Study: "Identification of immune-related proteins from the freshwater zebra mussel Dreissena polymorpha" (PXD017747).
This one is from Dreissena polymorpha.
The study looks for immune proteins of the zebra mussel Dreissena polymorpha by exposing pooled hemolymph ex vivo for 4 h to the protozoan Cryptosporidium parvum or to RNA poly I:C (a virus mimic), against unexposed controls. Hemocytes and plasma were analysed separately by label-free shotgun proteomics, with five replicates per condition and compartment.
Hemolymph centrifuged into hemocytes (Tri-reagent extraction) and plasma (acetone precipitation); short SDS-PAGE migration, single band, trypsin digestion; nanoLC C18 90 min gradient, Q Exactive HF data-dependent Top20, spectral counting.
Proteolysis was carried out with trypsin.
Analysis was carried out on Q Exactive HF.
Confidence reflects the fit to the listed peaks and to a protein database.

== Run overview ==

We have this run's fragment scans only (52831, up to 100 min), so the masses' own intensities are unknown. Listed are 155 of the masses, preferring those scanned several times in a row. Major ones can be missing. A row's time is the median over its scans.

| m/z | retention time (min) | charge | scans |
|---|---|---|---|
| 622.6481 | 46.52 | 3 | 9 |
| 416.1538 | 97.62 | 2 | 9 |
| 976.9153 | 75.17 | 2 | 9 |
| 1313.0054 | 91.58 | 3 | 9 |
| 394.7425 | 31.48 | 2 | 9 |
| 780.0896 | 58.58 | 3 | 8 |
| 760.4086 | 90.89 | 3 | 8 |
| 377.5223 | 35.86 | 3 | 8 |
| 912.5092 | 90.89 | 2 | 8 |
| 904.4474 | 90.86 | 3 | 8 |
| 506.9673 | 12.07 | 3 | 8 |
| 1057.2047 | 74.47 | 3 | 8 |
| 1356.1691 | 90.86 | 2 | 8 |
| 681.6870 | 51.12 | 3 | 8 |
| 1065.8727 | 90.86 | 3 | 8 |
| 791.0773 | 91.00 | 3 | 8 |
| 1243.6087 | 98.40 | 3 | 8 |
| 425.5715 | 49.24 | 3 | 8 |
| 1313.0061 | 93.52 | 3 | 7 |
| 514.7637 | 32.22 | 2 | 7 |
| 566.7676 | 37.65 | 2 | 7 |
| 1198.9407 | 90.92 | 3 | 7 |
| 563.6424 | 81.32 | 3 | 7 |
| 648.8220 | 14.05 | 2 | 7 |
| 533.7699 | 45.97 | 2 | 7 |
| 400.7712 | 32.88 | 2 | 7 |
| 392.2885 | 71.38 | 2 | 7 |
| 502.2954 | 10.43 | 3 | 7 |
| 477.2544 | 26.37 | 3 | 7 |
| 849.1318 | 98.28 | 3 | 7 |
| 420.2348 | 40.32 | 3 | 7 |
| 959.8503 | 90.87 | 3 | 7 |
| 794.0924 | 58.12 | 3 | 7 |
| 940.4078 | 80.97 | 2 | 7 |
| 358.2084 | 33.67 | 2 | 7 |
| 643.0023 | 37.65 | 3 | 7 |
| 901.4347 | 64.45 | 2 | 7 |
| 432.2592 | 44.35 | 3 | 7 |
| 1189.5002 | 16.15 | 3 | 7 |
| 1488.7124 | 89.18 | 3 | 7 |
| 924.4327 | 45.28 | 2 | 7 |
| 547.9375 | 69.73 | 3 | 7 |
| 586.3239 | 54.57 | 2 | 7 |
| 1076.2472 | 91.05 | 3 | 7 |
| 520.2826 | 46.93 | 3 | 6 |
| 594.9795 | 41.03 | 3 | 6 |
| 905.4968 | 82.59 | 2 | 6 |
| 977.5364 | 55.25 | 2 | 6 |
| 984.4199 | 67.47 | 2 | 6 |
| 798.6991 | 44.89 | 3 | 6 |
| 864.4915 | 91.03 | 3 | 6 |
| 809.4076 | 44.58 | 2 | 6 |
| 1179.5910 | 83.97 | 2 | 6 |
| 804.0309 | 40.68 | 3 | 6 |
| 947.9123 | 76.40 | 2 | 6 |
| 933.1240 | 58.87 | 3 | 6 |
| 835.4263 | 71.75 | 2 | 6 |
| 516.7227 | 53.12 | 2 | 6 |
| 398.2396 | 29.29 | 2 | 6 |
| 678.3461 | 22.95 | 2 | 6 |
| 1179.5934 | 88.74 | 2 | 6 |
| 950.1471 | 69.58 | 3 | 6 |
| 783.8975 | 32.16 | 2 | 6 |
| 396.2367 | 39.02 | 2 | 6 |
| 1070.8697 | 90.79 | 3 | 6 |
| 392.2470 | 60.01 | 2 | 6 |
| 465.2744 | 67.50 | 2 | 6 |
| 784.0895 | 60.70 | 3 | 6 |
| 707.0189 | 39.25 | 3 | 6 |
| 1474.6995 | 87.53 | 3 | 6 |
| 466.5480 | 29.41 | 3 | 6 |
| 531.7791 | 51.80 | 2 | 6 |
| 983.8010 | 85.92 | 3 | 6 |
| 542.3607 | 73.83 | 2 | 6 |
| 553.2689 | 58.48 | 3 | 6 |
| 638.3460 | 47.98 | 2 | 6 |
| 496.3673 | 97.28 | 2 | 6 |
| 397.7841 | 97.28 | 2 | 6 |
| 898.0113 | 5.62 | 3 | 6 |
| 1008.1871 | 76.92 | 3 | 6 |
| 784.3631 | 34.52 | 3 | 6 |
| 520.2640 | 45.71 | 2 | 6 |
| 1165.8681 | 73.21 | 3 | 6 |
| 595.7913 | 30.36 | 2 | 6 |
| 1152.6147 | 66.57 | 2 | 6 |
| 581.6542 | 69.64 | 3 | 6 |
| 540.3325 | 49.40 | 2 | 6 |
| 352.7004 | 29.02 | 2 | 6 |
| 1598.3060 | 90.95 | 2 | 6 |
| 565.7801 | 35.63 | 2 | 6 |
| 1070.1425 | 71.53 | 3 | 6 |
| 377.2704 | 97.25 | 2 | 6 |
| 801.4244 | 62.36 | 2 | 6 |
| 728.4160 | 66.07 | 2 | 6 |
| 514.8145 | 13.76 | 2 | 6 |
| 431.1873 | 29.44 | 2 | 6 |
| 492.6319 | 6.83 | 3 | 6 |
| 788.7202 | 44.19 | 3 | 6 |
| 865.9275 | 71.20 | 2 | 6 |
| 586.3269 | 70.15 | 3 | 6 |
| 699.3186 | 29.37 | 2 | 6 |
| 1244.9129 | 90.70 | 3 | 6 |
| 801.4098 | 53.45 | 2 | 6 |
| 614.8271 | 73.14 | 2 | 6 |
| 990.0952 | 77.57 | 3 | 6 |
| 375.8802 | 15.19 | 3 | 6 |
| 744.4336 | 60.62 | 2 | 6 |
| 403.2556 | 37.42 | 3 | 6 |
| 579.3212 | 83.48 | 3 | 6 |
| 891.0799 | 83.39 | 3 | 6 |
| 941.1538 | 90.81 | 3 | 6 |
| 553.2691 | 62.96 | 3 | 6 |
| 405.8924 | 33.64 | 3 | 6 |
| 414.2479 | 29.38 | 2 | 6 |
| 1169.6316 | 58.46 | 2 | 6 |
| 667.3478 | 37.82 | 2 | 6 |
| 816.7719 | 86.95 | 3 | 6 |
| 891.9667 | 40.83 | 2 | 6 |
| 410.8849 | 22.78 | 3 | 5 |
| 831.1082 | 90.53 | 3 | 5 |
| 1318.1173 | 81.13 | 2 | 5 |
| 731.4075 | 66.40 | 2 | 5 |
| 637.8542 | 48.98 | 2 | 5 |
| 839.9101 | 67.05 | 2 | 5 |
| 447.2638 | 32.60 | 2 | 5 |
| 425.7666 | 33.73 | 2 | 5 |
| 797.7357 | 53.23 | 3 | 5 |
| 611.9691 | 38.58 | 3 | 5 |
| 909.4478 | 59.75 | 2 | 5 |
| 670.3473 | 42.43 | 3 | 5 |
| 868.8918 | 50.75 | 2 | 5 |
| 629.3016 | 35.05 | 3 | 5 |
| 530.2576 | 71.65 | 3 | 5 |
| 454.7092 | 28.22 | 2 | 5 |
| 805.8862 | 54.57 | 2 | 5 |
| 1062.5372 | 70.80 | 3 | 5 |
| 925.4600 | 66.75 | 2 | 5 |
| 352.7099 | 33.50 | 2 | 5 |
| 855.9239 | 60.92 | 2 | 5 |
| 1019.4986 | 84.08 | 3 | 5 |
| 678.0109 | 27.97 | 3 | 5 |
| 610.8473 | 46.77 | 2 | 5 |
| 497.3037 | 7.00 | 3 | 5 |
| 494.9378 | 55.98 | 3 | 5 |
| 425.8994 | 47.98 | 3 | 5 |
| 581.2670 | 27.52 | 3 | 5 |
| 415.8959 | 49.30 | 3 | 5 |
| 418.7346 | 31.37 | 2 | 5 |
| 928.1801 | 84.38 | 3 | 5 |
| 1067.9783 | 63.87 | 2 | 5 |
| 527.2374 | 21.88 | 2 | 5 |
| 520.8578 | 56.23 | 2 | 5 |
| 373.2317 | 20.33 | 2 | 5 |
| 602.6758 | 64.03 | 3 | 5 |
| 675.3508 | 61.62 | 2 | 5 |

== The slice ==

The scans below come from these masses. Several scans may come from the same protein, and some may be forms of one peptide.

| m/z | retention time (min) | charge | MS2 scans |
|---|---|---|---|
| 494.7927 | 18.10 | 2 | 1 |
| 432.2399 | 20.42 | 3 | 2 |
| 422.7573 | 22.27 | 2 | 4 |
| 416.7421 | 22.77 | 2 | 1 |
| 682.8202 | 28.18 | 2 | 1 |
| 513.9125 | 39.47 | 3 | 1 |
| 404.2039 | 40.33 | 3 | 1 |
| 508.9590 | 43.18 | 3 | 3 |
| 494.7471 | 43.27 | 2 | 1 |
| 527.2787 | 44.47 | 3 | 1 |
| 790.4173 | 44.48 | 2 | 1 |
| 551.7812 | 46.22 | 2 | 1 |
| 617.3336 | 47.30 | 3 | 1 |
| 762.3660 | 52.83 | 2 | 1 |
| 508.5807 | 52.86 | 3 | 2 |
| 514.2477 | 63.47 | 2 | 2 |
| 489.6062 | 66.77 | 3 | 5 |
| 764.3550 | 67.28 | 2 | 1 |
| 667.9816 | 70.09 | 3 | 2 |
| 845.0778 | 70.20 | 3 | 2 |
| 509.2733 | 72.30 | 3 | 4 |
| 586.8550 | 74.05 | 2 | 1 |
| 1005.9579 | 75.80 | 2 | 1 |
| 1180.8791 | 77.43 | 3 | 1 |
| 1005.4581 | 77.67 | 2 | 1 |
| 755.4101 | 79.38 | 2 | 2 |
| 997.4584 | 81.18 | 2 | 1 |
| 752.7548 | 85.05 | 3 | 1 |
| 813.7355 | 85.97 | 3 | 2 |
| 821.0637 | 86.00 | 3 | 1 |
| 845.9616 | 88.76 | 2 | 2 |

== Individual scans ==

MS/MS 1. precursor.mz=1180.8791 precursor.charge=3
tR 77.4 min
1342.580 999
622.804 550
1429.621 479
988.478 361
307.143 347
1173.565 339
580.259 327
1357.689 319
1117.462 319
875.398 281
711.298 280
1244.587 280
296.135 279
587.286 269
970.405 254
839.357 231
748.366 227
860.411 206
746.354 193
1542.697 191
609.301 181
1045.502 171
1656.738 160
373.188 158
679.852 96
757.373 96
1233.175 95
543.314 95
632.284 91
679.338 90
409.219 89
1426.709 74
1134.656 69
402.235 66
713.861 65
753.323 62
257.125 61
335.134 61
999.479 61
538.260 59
Annotation:
257.125  int. GQA
296.135  b3
307.143  y2
335.134  int. GYN
373.188  int. PQF
409.219  b4
538.260  b5
580.259  y4
587.286  b11++
609.301  b6
622.804  b12++
632.284  int. PQFMQ
679.338  b13++
711.298  y5
713.861  b14-H2O++
746.354  b7
757.373  b15-H2O++
839.357  y6
860.411  b17++
875.398  b8
970.405  y7
988.478  b9
1045.502  b10
1117.462  y8
1173.565  b11
1244.587  b12
1342.580  y10
1357.689  b13
1426.709  b14-H2O
1429.621  y11
1542.697  y12
1656.738  y13
Peptide matches:
1. TGHIEAHELGQALSSMGYNLSPQFMQMC[Carbamidomethyl]IC[Carbamidomethyl]K isolated at M+2: confident

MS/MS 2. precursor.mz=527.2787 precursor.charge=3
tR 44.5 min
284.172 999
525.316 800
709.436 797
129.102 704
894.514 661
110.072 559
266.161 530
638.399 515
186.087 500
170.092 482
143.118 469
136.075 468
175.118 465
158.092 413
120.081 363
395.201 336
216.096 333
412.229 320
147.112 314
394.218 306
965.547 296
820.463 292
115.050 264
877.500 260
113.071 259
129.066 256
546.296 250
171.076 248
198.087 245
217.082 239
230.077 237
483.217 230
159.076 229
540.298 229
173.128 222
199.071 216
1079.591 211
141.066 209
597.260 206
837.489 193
Annotation:
110.072  imm H
115.050  b2
129.066  int. AG
129.102  y1-H2O
141.066  int. GT-H2O
147.112  y1
158.092  int. NA-CO
159.076  int. GT
186.087  int. NA
198.087  b3-H2O
199.071  int. TD-H2O
216.096  b3
217.082  int. TD
266.161  y2-H2O
284.172  y2
394.218  y3-H2O
395.201  y3-NH3
412.229  y3
483.217  b6-H2O
525.316  y4
540.298  y10++
597.260  b7-H2O
638.399  y5
709.436  y6
820.463  y7-NH3
837.489  y7
877.500  y8-NH3
894.514  y8
965.547  y9
1079.591  y10
Peptide matches:
1. GGTDGINAGQALLQHK: confident

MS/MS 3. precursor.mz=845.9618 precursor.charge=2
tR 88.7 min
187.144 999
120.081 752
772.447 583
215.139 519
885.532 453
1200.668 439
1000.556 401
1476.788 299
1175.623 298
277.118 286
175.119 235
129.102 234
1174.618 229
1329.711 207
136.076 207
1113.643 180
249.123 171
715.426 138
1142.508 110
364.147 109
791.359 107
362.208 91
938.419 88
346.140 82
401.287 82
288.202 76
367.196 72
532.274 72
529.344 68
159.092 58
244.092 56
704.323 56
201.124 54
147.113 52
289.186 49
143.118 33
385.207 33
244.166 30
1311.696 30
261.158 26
Annotation:
120.081  imm F
159.092  imm W
175.119  y1
187.144  a2
201.124  int. SL
215.139  b2
249.123  int. FE-CO
261.158  int. IF
277.118  int. FE
288.202  y2
346.140  int. FES-H2O
362.208  b3
364.147  int. FES
401.287  y3
529.344  y4
715.426  y5
772.447  y6
885.532  y7
1000.556  y8
1113.643  y9
1200.668  y10
1311.696  y11-H2O
1329.711  y11
1476.788  y12
Peptide matches:
1. TIFESLDIGWQLLR: confident

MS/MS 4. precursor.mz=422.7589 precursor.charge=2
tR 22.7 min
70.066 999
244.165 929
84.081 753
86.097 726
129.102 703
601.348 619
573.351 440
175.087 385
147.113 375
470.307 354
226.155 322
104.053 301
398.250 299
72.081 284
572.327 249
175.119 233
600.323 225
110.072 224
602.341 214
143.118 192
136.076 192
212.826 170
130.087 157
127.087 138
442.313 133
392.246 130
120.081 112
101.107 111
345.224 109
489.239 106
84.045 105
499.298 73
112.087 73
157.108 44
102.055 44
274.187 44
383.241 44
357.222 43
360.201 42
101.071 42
Annotation: nothing assigned
Peptide matches: not identified

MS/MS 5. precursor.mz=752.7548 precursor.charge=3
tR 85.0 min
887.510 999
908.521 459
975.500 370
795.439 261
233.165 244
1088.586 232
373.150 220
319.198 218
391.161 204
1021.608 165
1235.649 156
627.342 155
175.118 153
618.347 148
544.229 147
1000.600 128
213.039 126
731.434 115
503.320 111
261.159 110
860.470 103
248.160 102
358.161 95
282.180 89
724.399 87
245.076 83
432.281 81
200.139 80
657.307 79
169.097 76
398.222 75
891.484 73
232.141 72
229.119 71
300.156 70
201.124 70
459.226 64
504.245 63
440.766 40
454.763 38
Annotation:
169.097  int. AP
200.139  int. AK
201.124  int. ID-CO
229.119  int. ID
233.165  int. IF-CO
245.076  int. DE
248.160  y2
261.159  int. IF
282.180  int. PAI
300.156  int. IDA
319.198  y3
358.161  int. IDE
398.222  b8++
432.281  y4
454.763  b9++
503.320  y5
618.347  y6
627.342  b6
724.399  b7
731.434  y7
795.439  b8
860.470  y8
891.484  b9-NH3
908.521  b9
975.500  y9
1021.608  b10
1088.586  y10
1235.649  y11
Peptide matches:
1. LAKENAPAIIFIDEIDAIATK: confident

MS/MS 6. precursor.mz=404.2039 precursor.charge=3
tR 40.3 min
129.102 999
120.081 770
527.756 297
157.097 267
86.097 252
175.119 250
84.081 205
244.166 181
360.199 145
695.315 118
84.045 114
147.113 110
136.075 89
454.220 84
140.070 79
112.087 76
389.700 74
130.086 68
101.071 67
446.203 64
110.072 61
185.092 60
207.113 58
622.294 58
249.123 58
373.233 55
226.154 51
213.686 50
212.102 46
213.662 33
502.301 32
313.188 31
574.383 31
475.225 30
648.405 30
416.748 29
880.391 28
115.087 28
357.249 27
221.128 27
Annotation:
84.045  imm E-H2O
112.087  imm R-NH3
120.081  imm F
129.102  a2
157.097  b2
175.119  y1
360.199  y3
389.700  y6++
454.220  y7++
475.225  y4
527.756  y8++
622.294  y5
Peptide matches:
1. GVFERFDANR: confident

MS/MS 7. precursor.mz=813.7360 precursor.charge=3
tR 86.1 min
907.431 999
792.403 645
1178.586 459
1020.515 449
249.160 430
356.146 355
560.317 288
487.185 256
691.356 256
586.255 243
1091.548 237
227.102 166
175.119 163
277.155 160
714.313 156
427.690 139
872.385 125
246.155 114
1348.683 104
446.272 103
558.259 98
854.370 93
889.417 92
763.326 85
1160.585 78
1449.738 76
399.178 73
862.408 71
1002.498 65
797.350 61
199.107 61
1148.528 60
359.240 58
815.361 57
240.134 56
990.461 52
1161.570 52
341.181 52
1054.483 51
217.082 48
Annotation:
175.119  y1
199.107  int. PE-CO
217.082  int. DT
227.102  int. PE
246.155  y2
249.160  a2
277.155  b2
356.146  int. PEE
359.240  y3
446.272  y4
487.185  int. PEEM
560.317  y5
586.255  int. PEEMV
691.356  y6
714.313  int. PEEMVQ
763.326  b6
792.403  y7
862.408  b7
889.417  y8-H2O
907.431  y8
990.461  b8
1002.498  y9-H2O
1020.515  y9
1091.548  y10
1148.528  b10
1178.586  y11
1348.683  y13
1449.738  y14
Peptide matches:
1. IYPEEMVQTGISAIDTMNSIAR: confident

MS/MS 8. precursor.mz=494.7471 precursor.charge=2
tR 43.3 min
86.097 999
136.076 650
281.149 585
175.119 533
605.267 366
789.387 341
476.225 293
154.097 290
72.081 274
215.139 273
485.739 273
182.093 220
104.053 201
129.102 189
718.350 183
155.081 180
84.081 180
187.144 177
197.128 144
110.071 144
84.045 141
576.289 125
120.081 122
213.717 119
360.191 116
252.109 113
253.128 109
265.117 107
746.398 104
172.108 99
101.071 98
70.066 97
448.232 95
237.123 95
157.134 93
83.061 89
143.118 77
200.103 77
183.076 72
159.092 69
Annotation:
84.045  imm E-H2O
86.097  imm L/I
101.071  a1
159.092  imm W
172.108  a2
175.119  y1
182.093  b2-H2O
183.076  b2-NH3
200.103  b2
253.128  b3-H2O
476.225  y3
485.739  p-H2O++
605.267  y4
718.350  y5
789.387  y6
Peptide matches:
1. QAALEWDR: confident

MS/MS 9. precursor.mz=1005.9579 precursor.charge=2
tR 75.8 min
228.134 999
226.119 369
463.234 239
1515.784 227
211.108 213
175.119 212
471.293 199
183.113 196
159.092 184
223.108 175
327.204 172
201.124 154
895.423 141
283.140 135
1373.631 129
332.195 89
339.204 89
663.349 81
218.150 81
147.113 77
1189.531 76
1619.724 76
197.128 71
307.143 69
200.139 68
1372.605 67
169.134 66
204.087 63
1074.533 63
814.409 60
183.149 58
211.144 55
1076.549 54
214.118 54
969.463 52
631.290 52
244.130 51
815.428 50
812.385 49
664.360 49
Annotation:
200.139  a2
201.124  y2-NH3
211.108  b2-NH3
214.118  int. NV
218.150  y2
228.134  b2
327.204  b3
332.195  y3
463.234  y4
663.349  y6
1189.531  y10
Peptide matches:
1. INVSYEDFM[Oxidation]TMSIMNKA isolated at M+1: fairly confident
2. INVSYEDFMTM[Oxidation]SIMNKA isolated at M+1: doubtful
These differ only in where the modification sits.

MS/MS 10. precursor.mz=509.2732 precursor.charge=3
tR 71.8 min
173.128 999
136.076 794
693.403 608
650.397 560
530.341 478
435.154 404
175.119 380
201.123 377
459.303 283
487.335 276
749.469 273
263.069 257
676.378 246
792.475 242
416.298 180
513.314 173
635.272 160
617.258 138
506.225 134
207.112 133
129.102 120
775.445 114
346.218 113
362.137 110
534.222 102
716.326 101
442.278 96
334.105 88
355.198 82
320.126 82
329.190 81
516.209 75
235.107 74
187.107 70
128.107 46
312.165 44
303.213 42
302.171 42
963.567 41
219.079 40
Annotation:
136.076  imm Y
173.128  a2
175.119  y1
201.123  b2
207.112  int. YA-CO
219.079  int. AM[Oxidation]
235.107  int. YA
263.069  int. M[Oxidation]D
302.171  b3
320.126  int. TAM[Oxidation]
329.190  y2-NH3
334.105  int. AM[Oxidation]D
346.218  y2
355.198  b4-H2O
362.137  int. M[Oxidation]DV
435.154  int. TAM[Oxidation]D
442.278  y3-NH3
459.303  y3
513.314  y4-NH3
530.341  y4
617.258  b6-H2O
635.272  b6
676.378  y5-NH3
693.403  y5
716.326  b7-H2O
775.445  y6-NH3
792.475  y6
Peptide matches:
1. TVTAM[Oxidation]DVVYALK[Carbamyl]R: fairly confident

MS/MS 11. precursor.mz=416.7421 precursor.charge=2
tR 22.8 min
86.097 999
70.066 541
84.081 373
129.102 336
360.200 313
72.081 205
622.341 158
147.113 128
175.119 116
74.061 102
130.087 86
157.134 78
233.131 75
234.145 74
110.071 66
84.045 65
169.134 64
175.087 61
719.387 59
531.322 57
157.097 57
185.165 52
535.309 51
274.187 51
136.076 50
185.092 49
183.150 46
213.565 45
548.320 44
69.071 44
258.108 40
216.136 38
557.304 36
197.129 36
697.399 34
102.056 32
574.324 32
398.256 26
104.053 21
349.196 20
Annotation:
70.066  imm P
74.061  imm T
84.081  imm K-NH3
86.097  imm L/I
129.102  y1-H2O
130.087  y1-NH3
147.113  y1
157.097  int. PS-CO
183.150  a2
185.092  int. PS
216.136  y2-H2O
234.145  y2
360.200  y7++
535.309  y5
622.341  y6
719.387  y7
Peptide matches:
1. IPSSTLSK: confident

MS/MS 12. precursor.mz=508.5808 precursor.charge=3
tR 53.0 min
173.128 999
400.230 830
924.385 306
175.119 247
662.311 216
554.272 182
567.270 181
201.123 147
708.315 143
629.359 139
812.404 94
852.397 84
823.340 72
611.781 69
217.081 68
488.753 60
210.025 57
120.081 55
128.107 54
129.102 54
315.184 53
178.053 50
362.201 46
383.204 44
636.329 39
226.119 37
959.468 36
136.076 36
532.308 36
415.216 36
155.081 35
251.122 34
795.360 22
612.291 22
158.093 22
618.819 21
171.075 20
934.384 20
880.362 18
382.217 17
Annotation:
120.081  imm F
158.093  y1-NH3
173.128  a2
175.119  y1
201.123  b2
217.081  int. TD
226.119  int. PQ
382.217  y3-H2O
383.204  y3-NH3
400.230  y3
415.216  y7++
488.753  y8++
554.272  y9++
611.781  y10++
662.311  y11++
812.404  y7-NH3
959.468  y8-NH3
Peptide matches:
1. SLTDMFSARDPQR: confident

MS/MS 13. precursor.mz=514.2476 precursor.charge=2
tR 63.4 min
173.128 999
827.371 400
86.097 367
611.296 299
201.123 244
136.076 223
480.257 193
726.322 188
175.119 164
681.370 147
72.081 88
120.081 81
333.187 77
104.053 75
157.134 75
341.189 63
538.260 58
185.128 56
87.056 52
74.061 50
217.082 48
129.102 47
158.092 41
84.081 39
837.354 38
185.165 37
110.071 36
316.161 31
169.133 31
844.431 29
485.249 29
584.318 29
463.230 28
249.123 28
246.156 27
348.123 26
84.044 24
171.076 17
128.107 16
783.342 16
Annotation:
74.061  imm T
86.097  imm L/I
104.053  imm M
120.081  imm F
158.092  y1-NH3
173.128  a2
175.119  y1
201.123  b2
217.082  int. TD
246.156  y2
316.161  y3-NH3
333.187  y3
348.123  int. TDM
463.230  y4-NH3
480.257  y4
611.296  y5
726.322  y6
827.371  y7
Peptide matches:
1. SLTDMFSAR: confident

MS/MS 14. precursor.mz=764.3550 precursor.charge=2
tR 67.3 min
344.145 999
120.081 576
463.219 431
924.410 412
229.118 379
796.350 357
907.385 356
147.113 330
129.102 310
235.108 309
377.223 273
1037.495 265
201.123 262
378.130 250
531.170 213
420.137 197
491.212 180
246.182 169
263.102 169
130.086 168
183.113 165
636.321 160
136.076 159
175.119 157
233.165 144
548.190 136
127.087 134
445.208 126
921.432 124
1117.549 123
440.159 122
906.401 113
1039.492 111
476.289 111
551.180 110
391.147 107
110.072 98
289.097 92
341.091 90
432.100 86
Annotation:
120.081  imm F
129.102  y1-H2O
130.086  y1-NH3
147.113  y1
201.123  a2
229.118  b2
235.108  int. DF-CO
246.182  y2
263.102  int. DF
289.097  int. QC[Carbamidomethyl]
344.145  b3
377.223  y3
378.130  int. DDF
391.147  int. C[Carbamidomethyl]VM
420.137  int. C[Carbamidomethyl]C[Carbamidomethyl]V
463.219  a4
476.289  y4
491.212  b4
551.180  int. C[Carbamidomethyl]C[Carbamidomethyl]VM
636.321  y5
796.350  y6
907.385  y7-NH3
924.410  y7
1037.495  y8
Peptide matches:
1. LDDFIQC[Carbamidomethyl]C[Carbamidomethyl]VMVK: confident

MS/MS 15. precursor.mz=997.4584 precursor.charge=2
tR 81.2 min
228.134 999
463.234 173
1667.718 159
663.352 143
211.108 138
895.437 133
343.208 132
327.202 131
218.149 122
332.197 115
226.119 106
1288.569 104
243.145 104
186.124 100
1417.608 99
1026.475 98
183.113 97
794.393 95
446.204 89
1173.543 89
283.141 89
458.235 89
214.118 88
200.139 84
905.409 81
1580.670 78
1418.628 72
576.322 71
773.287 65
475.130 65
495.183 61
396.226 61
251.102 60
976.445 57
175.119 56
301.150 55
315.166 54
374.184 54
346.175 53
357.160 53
Annotation:
186.124  int. NV-CO
200.139  a2
211.108  b2-NH3
214.118  int. NV
218.149  y2
228.134  b2
243.145  int. NK
251.102  int. SY
283.141  int. NVS-H2O
301.150  int. NVS
315.166  y3-NH3
327.202  b3
332.197  y3
374.184  int. MNK
396.226  b4-H2O
446.204  y4-NH3
463.234  y4
576.322  y5
663.352  y6
794.393  y7
895.437  y8
1026.475  y9
1173.543  y10
1288.569  y11
1417.608  y12
1580.670  y13
1667.718  y14
Peptide matches:
1. INVSYEDFMTMSIMNKA: confident

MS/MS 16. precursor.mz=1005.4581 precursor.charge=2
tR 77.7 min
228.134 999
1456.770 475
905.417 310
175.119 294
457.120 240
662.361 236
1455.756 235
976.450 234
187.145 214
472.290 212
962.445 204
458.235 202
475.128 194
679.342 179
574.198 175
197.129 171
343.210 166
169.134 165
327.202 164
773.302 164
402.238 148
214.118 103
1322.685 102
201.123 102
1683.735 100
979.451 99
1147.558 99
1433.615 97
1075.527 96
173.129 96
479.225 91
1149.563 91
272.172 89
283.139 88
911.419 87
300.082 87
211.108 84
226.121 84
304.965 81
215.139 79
Relative to scan 15, this peptide measures about 16.00 Da heavier. Recurring here: that scan's b2 and b3. Shifted by that mass: that scan's y4 to 479.225, y6 to 679.342, y8 to 911.419, y12 to 1433.615, y14 to 1683.735.
Annotation:
201.123  y2-NH3
211.108  b2-NH3
228.134  b2
327.202  b3
479.225  y4
679.342  y6
911.419  y8
1433.615  y12
1683.735  y14
Peptide matches:
1. INVSYEDFMTMSIM[Oxidation]NKA: fairly confident

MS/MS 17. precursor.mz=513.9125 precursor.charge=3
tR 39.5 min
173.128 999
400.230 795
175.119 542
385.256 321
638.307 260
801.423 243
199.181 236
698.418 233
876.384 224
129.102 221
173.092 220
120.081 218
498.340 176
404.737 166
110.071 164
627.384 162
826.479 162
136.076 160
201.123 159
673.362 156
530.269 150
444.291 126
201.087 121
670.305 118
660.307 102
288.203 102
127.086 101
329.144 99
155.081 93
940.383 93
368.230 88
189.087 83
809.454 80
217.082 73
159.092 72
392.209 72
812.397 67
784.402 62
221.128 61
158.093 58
Against scan 12, the neutral mass is about 16.00 Da heavier. Recurring here: that scan's b2, y1 and y3. Shifted by that mass, divided by the ion's charge: scan 12's y11++ to 670.305.
Annotation:
120.081  imm F
158.093  y1-NH3
173.128  a2
175.119  y1
201.123  b2
400.230  y3
638.307  y11-CH4SO++
670.305  y11++
812.397  y7-NH3
Peptide matches:
1. SLTDM[Oxidation]FSARDPQR: fairly confident

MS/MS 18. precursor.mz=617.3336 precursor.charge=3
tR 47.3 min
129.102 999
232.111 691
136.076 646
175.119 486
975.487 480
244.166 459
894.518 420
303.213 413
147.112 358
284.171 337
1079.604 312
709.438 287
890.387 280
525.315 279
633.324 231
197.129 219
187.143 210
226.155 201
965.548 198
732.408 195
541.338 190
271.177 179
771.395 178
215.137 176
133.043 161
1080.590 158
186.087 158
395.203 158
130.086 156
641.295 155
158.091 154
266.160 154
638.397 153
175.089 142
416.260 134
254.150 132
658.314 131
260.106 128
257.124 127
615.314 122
Compared with scan 2, the neutral mass is about 270.16 Da heavier. Shared peaks include scan 2's y1, y2, y4, y5, y6, y8, y9 and y10.
Annotation:
129.102  y1-H2O
130.086  y1-NH3
147.112  y1
254.150  b2-NH3
257.124  int. AGQ
266.160  y2-H2O
271.177  b2
284.171  y2
395.203  y3-NH3
525.315  y4
638.397  y5
641.295  b7-NH3
658.314  b7
709.438  y6
771.395  b8
894.518  y8
965.548  y9
1079.604  y10
Peptide matches:
1. [Carbamyl]-VKGGTDGINAGQALLQHK: leaning
2. VK[Carbamyl]GGTDGINAGQALLQHK: doubtful
These differ only in where the modification sits.

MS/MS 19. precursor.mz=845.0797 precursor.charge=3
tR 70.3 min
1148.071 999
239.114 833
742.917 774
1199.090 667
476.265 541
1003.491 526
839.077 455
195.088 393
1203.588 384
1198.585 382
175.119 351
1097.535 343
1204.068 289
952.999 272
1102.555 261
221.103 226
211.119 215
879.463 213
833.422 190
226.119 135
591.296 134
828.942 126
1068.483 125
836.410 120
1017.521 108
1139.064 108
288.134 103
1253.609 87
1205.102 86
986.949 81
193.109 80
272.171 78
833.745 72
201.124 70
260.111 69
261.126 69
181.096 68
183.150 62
Annotation:
175.119  y1
211.119  a2
221.103  b2-H2O
239.114  b2
476.265  y4
591.296  y5
742.917  y13++
828.942  y15++
839.077  p-H2O+++
879.463  y16++
952.999  y17++
1003.491  y9
1017.521  y18++
1097.535  y19++
1102.555  y10
1139.064  y20-H2O++
1148.071  y20++
1198.585  y21++
1199.090  y21++ isotope
Peptide matches:
1. HTTC[Carbamidomethyl]EFTGDILRVPVSEDMLGR: confident

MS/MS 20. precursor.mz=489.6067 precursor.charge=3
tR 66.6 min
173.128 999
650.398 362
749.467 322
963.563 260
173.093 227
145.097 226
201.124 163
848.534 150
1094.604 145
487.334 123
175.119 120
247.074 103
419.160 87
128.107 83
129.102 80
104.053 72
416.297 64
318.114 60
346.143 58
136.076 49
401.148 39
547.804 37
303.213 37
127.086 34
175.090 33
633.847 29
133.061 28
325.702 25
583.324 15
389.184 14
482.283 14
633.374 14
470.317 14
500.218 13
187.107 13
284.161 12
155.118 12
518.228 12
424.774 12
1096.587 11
Annotation:
104.053  imm M
136.076  imm Y
145.097  int. TA-CO
173.093  int. TA
173.128  a2
175.119  y1
201.124  b2
247.074  int. MD
284.161  b3-H2O
303.213  y2
318.114  int. AMD
325.702  y5++
346.143  int. MDV
416.297  y3
419.160  int. TAMD
424.774  y7++
482.283  y8++
487.334  y4
547.804  y9++
583.324  y10++
633.374  y5-NH3
633.847  y11++
650.398  y5
749.467  y6
848.534  y7
963.563  y8
1094.604  y9
Peptide matches:
1. TVTAMDVVYALKR: confident

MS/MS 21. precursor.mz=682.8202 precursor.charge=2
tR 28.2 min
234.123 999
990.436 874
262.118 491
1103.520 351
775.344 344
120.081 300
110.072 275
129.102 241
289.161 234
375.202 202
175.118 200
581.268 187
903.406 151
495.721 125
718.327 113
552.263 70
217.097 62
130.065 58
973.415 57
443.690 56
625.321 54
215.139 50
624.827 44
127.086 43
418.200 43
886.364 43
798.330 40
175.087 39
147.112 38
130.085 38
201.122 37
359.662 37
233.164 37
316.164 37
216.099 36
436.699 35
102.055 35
Annotation:
102.055  imm E
110.072  imm H
120.081  imm F
175.118  y1
201.122  int. IS
216.099  int. SQ
234.123  a2
262.118  b2
289.161  y2
359.662  y5++
375.202  b3
418.200  y3
443.690  y7-NH3++
495.721  y8++
552.263  y9++
581.268  y4
718.327  y5
775.344  y6
903.406  y7
973.415  y8-NH3
990.436  y8
1103.520  y9
Peptide matches:
1. NFISQGHYENR: confident

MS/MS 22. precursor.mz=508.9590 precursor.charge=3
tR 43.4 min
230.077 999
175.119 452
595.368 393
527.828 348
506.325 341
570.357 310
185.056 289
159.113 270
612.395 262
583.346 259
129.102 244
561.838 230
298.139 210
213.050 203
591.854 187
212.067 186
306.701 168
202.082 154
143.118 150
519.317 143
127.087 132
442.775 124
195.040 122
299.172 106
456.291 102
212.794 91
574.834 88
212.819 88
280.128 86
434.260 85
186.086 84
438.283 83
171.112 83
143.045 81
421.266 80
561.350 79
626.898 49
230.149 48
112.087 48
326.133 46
Annotation:
112.087  imm R-NH3
143.118  int. GI-CO
171.112  int. GI
175.119  y1
186.086  int. QG
202.082  a2
212.067  b2-H2O
213.050  b2-NH3
230.077  b2
299.172  int. IQG
306.701  y5++
326.133  b3-NH3
434.260  y7-NH3++
438.283  int. PAIR
442.775  y7++
519.317  y9-NH3++
527.828  y9++
583.346  y10-NH3++
591.854  y10++
595.368  y5-NH3
612.395  y5
Peptide matches:
1. DNIQGITK[Carbamyl]PAIRR: fairly confident

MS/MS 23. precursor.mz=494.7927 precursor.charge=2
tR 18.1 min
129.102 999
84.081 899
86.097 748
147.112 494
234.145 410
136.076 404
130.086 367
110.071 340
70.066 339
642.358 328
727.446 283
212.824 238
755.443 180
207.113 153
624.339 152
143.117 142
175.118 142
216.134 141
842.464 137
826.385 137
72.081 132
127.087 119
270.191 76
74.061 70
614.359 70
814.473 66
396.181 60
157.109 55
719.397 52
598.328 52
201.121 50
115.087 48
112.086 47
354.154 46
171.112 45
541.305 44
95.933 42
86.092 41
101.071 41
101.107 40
Relative to scan 11, the neutral mass is about 156.10 Da heavier. Recurring here: that scan's y1, y2 and y7.
Annotation:
70.066  imm P
74.061  imm T
84.081  imm K-NH3
86.097  imm L/I
101.107  imm K
112.086  imm R-NH3
129.102  y1-H2O
130.086  y1-NH3
147.112  y1
201.121  int. LS
216.134  y2-H2O
234.145  y2
270.191  b2
541.305  b5
614.359  a6
624.339  b6-H2O
642.358  b6
719.397  y7
727.446  a7
755.443  b7
814.473  y8-H2O
842.464  b8
Peptide matches:
1. RIPSSTLSK: confident

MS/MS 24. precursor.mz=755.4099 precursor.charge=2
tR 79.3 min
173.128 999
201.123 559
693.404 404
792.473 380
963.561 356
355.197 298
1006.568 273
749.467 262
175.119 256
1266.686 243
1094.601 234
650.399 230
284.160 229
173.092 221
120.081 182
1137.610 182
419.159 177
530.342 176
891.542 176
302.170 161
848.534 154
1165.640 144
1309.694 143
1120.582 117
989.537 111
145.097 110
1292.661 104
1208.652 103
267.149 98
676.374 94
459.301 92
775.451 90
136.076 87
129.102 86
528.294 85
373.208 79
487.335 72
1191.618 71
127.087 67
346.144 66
Against scan 10, this peptide measures about 15.99 Da lighter. Shared peaks include that scan's b2, b3, y1, y3, y4, y5 and y6.
Annotation:
136.076  imm Y
145.097  int. TA-CO
173.092  int. TA
173.128  a2
175.119  y1
201.123  b2
284.160  b3-H2O
302.170  b3
346.144  int. MDV
355.197  b4-H2O
373.208  b4
419.159  int. TAMD
459.301  y3
530.342  y4
676.374  y5-NH3
693.404  y5
775.451  y6-NH3
792.473  y6
891.542  y7
989.537  y8-NH3
1006.568  y8
1120.582  y9-NH3
1137.610  y9
1191.618  y10-NH3
1208.652  y10
1292.661  y11-NH3
1309.694  y11
Peptide matches:
1. TVTAMDVVYALK[Carbamyl]R: fairly confident

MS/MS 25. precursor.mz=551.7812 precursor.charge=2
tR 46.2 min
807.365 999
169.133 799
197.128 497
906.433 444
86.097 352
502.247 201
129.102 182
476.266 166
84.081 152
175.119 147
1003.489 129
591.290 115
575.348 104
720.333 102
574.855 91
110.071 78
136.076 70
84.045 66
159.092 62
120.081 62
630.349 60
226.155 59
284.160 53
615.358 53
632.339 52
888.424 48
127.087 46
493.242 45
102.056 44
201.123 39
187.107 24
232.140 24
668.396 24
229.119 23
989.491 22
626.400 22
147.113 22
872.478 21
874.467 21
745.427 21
Relative to scan 19, the neutral mass is about 1430.67 Da lighter. Recurring here: scan 19's y1, y4, y5 and y9.
Annotation:
84.045  imm E-H2O
86.097  imm L/I
102.056  imm E
169.133  a2
175.119  y1
187.107  int. VS
197.128  b2
232.140  y2
284.160  int. PVS
476.266  y4
493.242  y9-H2O++
502.247  y9++
591.290  y5
720.333  y6
807.365  y7
888.424  y8-H2O
906.433  y8
1003.489  y9
Peptide matches:
1. VPVSEDMLGR: confident

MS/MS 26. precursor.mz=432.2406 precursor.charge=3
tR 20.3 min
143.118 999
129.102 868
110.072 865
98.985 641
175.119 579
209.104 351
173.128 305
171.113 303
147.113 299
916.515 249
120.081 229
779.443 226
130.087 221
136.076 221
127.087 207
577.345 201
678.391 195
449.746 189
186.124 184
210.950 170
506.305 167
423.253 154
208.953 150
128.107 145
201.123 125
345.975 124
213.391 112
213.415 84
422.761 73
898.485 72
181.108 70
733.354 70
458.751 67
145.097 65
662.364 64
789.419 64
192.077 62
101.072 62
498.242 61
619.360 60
Annotation:
110.072  imm H
120.081  imm F
143.118  a2
171.113  b2
175.119  y1
181.108  int. AH-CO
209.104  int. AH
449.746  y8-H2O++
458.751  y8++
506.305  y4
577.345  y5
678.391  y6
779.443  y7
898.485  y8-H2O
916.515  y8
Peptide matches:
1. AVAHHTTAAFIR: fairly confident

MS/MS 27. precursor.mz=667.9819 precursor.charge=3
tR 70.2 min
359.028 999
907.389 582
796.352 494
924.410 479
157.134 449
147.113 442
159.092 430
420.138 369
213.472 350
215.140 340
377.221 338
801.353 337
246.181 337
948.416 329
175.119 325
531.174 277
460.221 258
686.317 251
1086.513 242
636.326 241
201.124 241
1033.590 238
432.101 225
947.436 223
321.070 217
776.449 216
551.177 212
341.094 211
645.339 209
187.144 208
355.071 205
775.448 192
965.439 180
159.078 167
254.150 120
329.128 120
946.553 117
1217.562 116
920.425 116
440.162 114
Compared with scan 14, the neutral mass is about 474.23 Da heavier. Recurring here: scan 14's y1, y2, y3, y5, y6 and y7. Moved by the same mass: that scan's b4 to 965.439 (b8 here).
Annotation:
147.113  y1
246.181  y2
329.128  b3-H2O
377.221  y3
420.138  int. C[Carbamidomethyl]C[Carbamidomethyl]V
551.177  int. C[Carbamidomethyl]C[Carbamidomethyl]VM
636.326  y5
686.317  b6-NH3
796.352  y6
907.389  y7-NH3
924.410  y7
947.436  b8-H2O
948.416  b8-NH3
965.439  b8
Peptide matches:
1. QSMKLDDFIQC[Carbamidomethyl]C[Carbamidomethyl]VMVK: fairly confident

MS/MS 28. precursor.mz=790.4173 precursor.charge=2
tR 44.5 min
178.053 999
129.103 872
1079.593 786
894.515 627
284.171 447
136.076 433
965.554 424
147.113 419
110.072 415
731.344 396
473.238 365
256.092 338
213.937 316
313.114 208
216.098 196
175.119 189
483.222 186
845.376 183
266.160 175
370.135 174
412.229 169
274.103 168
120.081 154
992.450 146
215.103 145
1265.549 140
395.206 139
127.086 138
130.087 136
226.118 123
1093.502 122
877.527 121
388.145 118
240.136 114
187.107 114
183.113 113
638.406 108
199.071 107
Same neutral mass as scan 2, in a different charge state and at about the same time. Shared peaks include that scan's b3, y1, y2, y3, y8, y9 and y10.
Annotation:
110.072  imm H
129.103  y1-H2O
130.087  y1-NH3
147.113  y1
216.098  b3
256.092  int. GTD-H2O
266.160  y2-H2O
274.103  int. GTD
284.171  y2
313.114  b4-H2O
370.135  b5-H2O
388.145  b5
395.206  y3-NH3
412.229  y3
483.222  b6-H2O
894.515  y8
965.554  y9
1079.593  y10
Peptide matches:
1. GGTDGINAGQALLQHK: confident
Further peaks fit a co-eluting peptide: VDTGDTFNSGNYYK [z=2] - b2 215.103, y3 473.238, y7 845.376, y8 992.450, y11 1265.549

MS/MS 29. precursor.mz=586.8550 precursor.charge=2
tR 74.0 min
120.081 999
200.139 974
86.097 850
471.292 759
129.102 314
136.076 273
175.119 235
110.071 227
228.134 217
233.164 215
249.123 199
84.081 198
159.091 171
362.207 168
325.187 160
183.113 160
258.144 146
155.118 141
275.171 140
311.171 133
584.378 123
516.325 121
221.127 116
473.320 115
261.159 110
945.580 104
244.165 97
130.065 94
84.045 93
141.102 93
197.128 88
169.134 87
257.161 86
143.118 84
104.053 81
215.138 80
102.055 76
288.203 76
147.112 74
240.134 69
Annotation: nothing assigned
Peptide matches: no peptide assigned

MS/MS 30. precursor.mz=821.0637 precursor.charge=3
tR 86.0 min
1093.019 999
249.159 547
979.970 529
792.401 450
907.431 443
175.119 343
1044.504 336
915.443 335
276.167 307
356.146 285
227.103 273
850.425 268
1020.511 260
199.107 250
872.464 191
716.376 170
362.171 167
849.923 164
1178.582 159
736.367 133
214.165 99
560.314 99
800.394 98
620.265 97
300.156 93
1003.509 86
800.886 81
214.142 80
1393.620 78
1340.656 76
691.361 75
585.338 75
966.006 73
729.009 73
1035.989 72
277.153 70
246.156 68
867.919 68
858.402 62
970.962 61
Annotation: nothing assigned
Peptide matches: unassigned

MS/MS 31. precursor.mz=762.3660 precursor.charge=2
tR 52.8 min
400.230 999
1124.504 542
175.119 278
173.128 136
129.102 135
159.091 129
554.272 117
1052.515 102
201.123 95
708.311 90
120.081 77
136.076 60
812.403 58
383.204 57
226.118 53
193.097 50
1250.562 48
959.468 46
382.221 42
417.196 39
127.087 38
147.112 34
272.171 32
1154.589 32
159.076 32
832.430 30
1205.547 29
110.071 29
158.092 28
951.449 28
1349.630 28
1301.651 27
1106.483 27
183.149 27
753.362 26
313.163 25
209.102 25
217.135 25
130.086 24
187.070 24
The same neutral mass as scan 12, at another charge and at about the same time. Recurring here: that scan's b2, y1, y3 and y9++.
Annotation:
120.081  imm F
158.092  y1-NH3
159.076  int. SA
173.128  a2
175.119  y1
201.123  b2
226.118  int. PQ
382.221  y3-H2O
383.204  y3-NH3
400.230  y3
417.196  b4
554.272  y9++
753.362  p-H2O++
812.403  y7-NH3
959.468  y8-NH3
1124.504  b10
1205.547  y10-NH3
Peptide matches:
1. SLTDMFSARDPQR: fairly confident

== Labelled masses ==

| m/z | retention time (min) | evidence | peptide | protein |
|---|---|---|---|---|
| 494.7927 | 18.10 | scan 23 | RIPSSTLSK | Vacuolar proton pump subunit B (A0A9D4EXM6) |
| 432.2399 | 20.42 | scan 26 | AVAHHTTAAFIR | 26S proteasome regulatory subunit 6B (A0A9D4R342) |
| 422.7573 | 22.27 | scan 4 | unknown | - |
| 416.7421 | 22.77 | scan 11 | IPSSTLSK | Vacuolar proton pump subunit B (A0A9D4EXM6) |
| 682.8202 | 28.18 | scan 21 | NFISQGHYENR | Vacuolar proton pump subunit B (A0A9D4EXM6) |
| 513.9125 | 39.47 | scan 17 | SLTDM[Oxidation]FSARDPQR | EF-hand domain-containing protein (A0A9D4BVA5) |
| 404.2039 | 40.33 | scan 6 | GVFERFDANR | EF-hand domain-containing protein (A0A9D4BVA5) |
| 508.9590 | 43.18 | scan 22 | DNIQGITK[Carbamyl]PAIRR | Histone H4 (A0A9D4BDI8) |
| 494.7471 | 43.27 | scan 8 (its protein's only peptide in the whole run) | QAALEWDR | Uncharacterized protein (A0A9D4BSZ6) (rests on one peptide) |
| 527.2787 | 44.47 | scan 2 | GGTDGINAGQALLQHK | Vacuolar proton pump subunit B (A0A9D4EXM6) |
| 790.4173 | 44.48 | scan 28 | GGTDGINAGQALLQHK | Vacuolar proton pump subunit B (A0A9D4EXM6) |
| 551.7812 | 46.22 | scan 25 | VPVSEDMLGR | Vacuolar proton pump subunit B (A0A9D4EXM6) |
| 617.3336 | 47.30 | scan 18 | [Carbamyl]-VKGGTDGINAGQALLQHK (site uncertain) | Vacuolar proton pump subunit B (A0A9D4EXM6) |
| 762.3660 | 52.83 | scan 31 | SLTDMFSARDPQR | EF-hand domain-containing protein (A0A9D4BVA5) |
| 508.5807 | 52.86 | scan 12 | SLTDMFSARDPQR | EF-hand domain-containing protein (A0A9D4BVA5) |
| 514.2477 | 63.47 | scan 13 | SLTDMFSAR | EF-hand domain-containing protein (A0A9D4BVA5) |
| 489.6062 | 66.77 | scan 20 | TVTAMDVVYALKR | Histone H4 (A0A9D4BDI8) |
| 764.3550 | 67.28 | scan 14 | LDDFIQC[Carbamidomethyl]C[Carbamidomethyl]VMVK | EF-hand domain-containing protein (A0A9D4BVA5) |
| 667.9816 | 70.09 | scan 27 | QSMKLDDFIQC[Carbamidomethyl]C[Carbamidomethyl]VMVK | EF-hand domain-containing protein (A0A9D4BVA5) |
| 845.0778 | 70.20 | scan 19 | HTTC[Carbamidomethyl]EFTGDILRVPVSEDMLGR | Vacuolar proton pump subunit B (A0A9D4EXM6) |
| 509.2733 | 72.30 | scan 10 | TVTAM[Oxidation]DVVYALK[Carbamyl]R | Histone H4 (A0A9D4BDI8) |
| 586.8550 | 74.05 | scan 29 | unknown | - |
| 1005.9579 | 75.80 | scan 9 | INVSYEDFM[Oxidation]TMSIMNKA isolated at M+1 (site uncertain) | EF-hand domain-containing protein (A0A9D4BVA5) |
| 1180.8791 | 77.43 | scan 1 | TGHIEAHELGQALSSMGYNLSPQFMQMC[Carbamidomethyl]IC[Carbamidomethyl]K isolated at M+2 | EF-hand domain-containing protein (A0A9D4BVA5) |
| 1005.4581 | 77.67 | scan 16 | INVSYEDFMTMSIM[Oxidation]NKA | EF-hand domain-containing protein (A0A9D4BVA5) |
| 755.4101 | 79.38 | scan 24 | TVTAMDVVYALK[Carbamyl]R | Histone H4 (A0A9D4BDI8) |
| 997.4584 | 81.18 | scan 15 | INVSYEDFMTMSIMNKA | EF-hand domain-containing protein (A0A9D4BVA5) |
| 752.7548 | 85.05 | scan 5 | LAKENAPAIIFIDEIDAIATK | 26S proteasome regulatory subunit 6B (A0A9D4R342) |
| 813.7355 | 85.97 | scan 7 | IYPEEMVQTGISAIDTMNSIAR | Vacuolar proton pump subunit B (A0A9D4EXM6) |
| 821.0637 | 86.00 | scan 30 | unknown | - |
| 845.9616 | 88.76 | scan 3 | TIFESLDIGWQLLR | Vacuolar proton pump subunit B (A0A9D4EXM6) |

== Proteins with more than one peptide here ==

- Scans 1, 6, 9, 12, 13, 14, 15, 16, 17, 27 and 31: 7 peptides of EF-hand domain-containing protein (DPMN_069916, A0A9D4BVA5). These scans cover residues 129-169, 176-204 and 208-224 of its 224 residues.
- Scans 2, 3, 7, 11, 18, 19, 21, 23, 25 and 28: 9 peptides of Vacuolar proton pump subunit B (DPMN_165853, A0A9D4EXM6). These scans cover residues 7-24, 101-122, 156-177, 454-478 and 487-495 of its 522 residues.
- Scans 5 and 26: 2 peptides of 26S proteasome regulatory subunit 6B (DPMN_095798, A0A9D4R342). These scans cover residues 217-228 and 252-272 of its 417 residues.
- Scans 10, 20, 22 and 24: 2 peptides of Histone H4 (DPMN_003386, A0A9D4BDI8). These scans cover residues 25-37 and 81-93 of its 103 residues.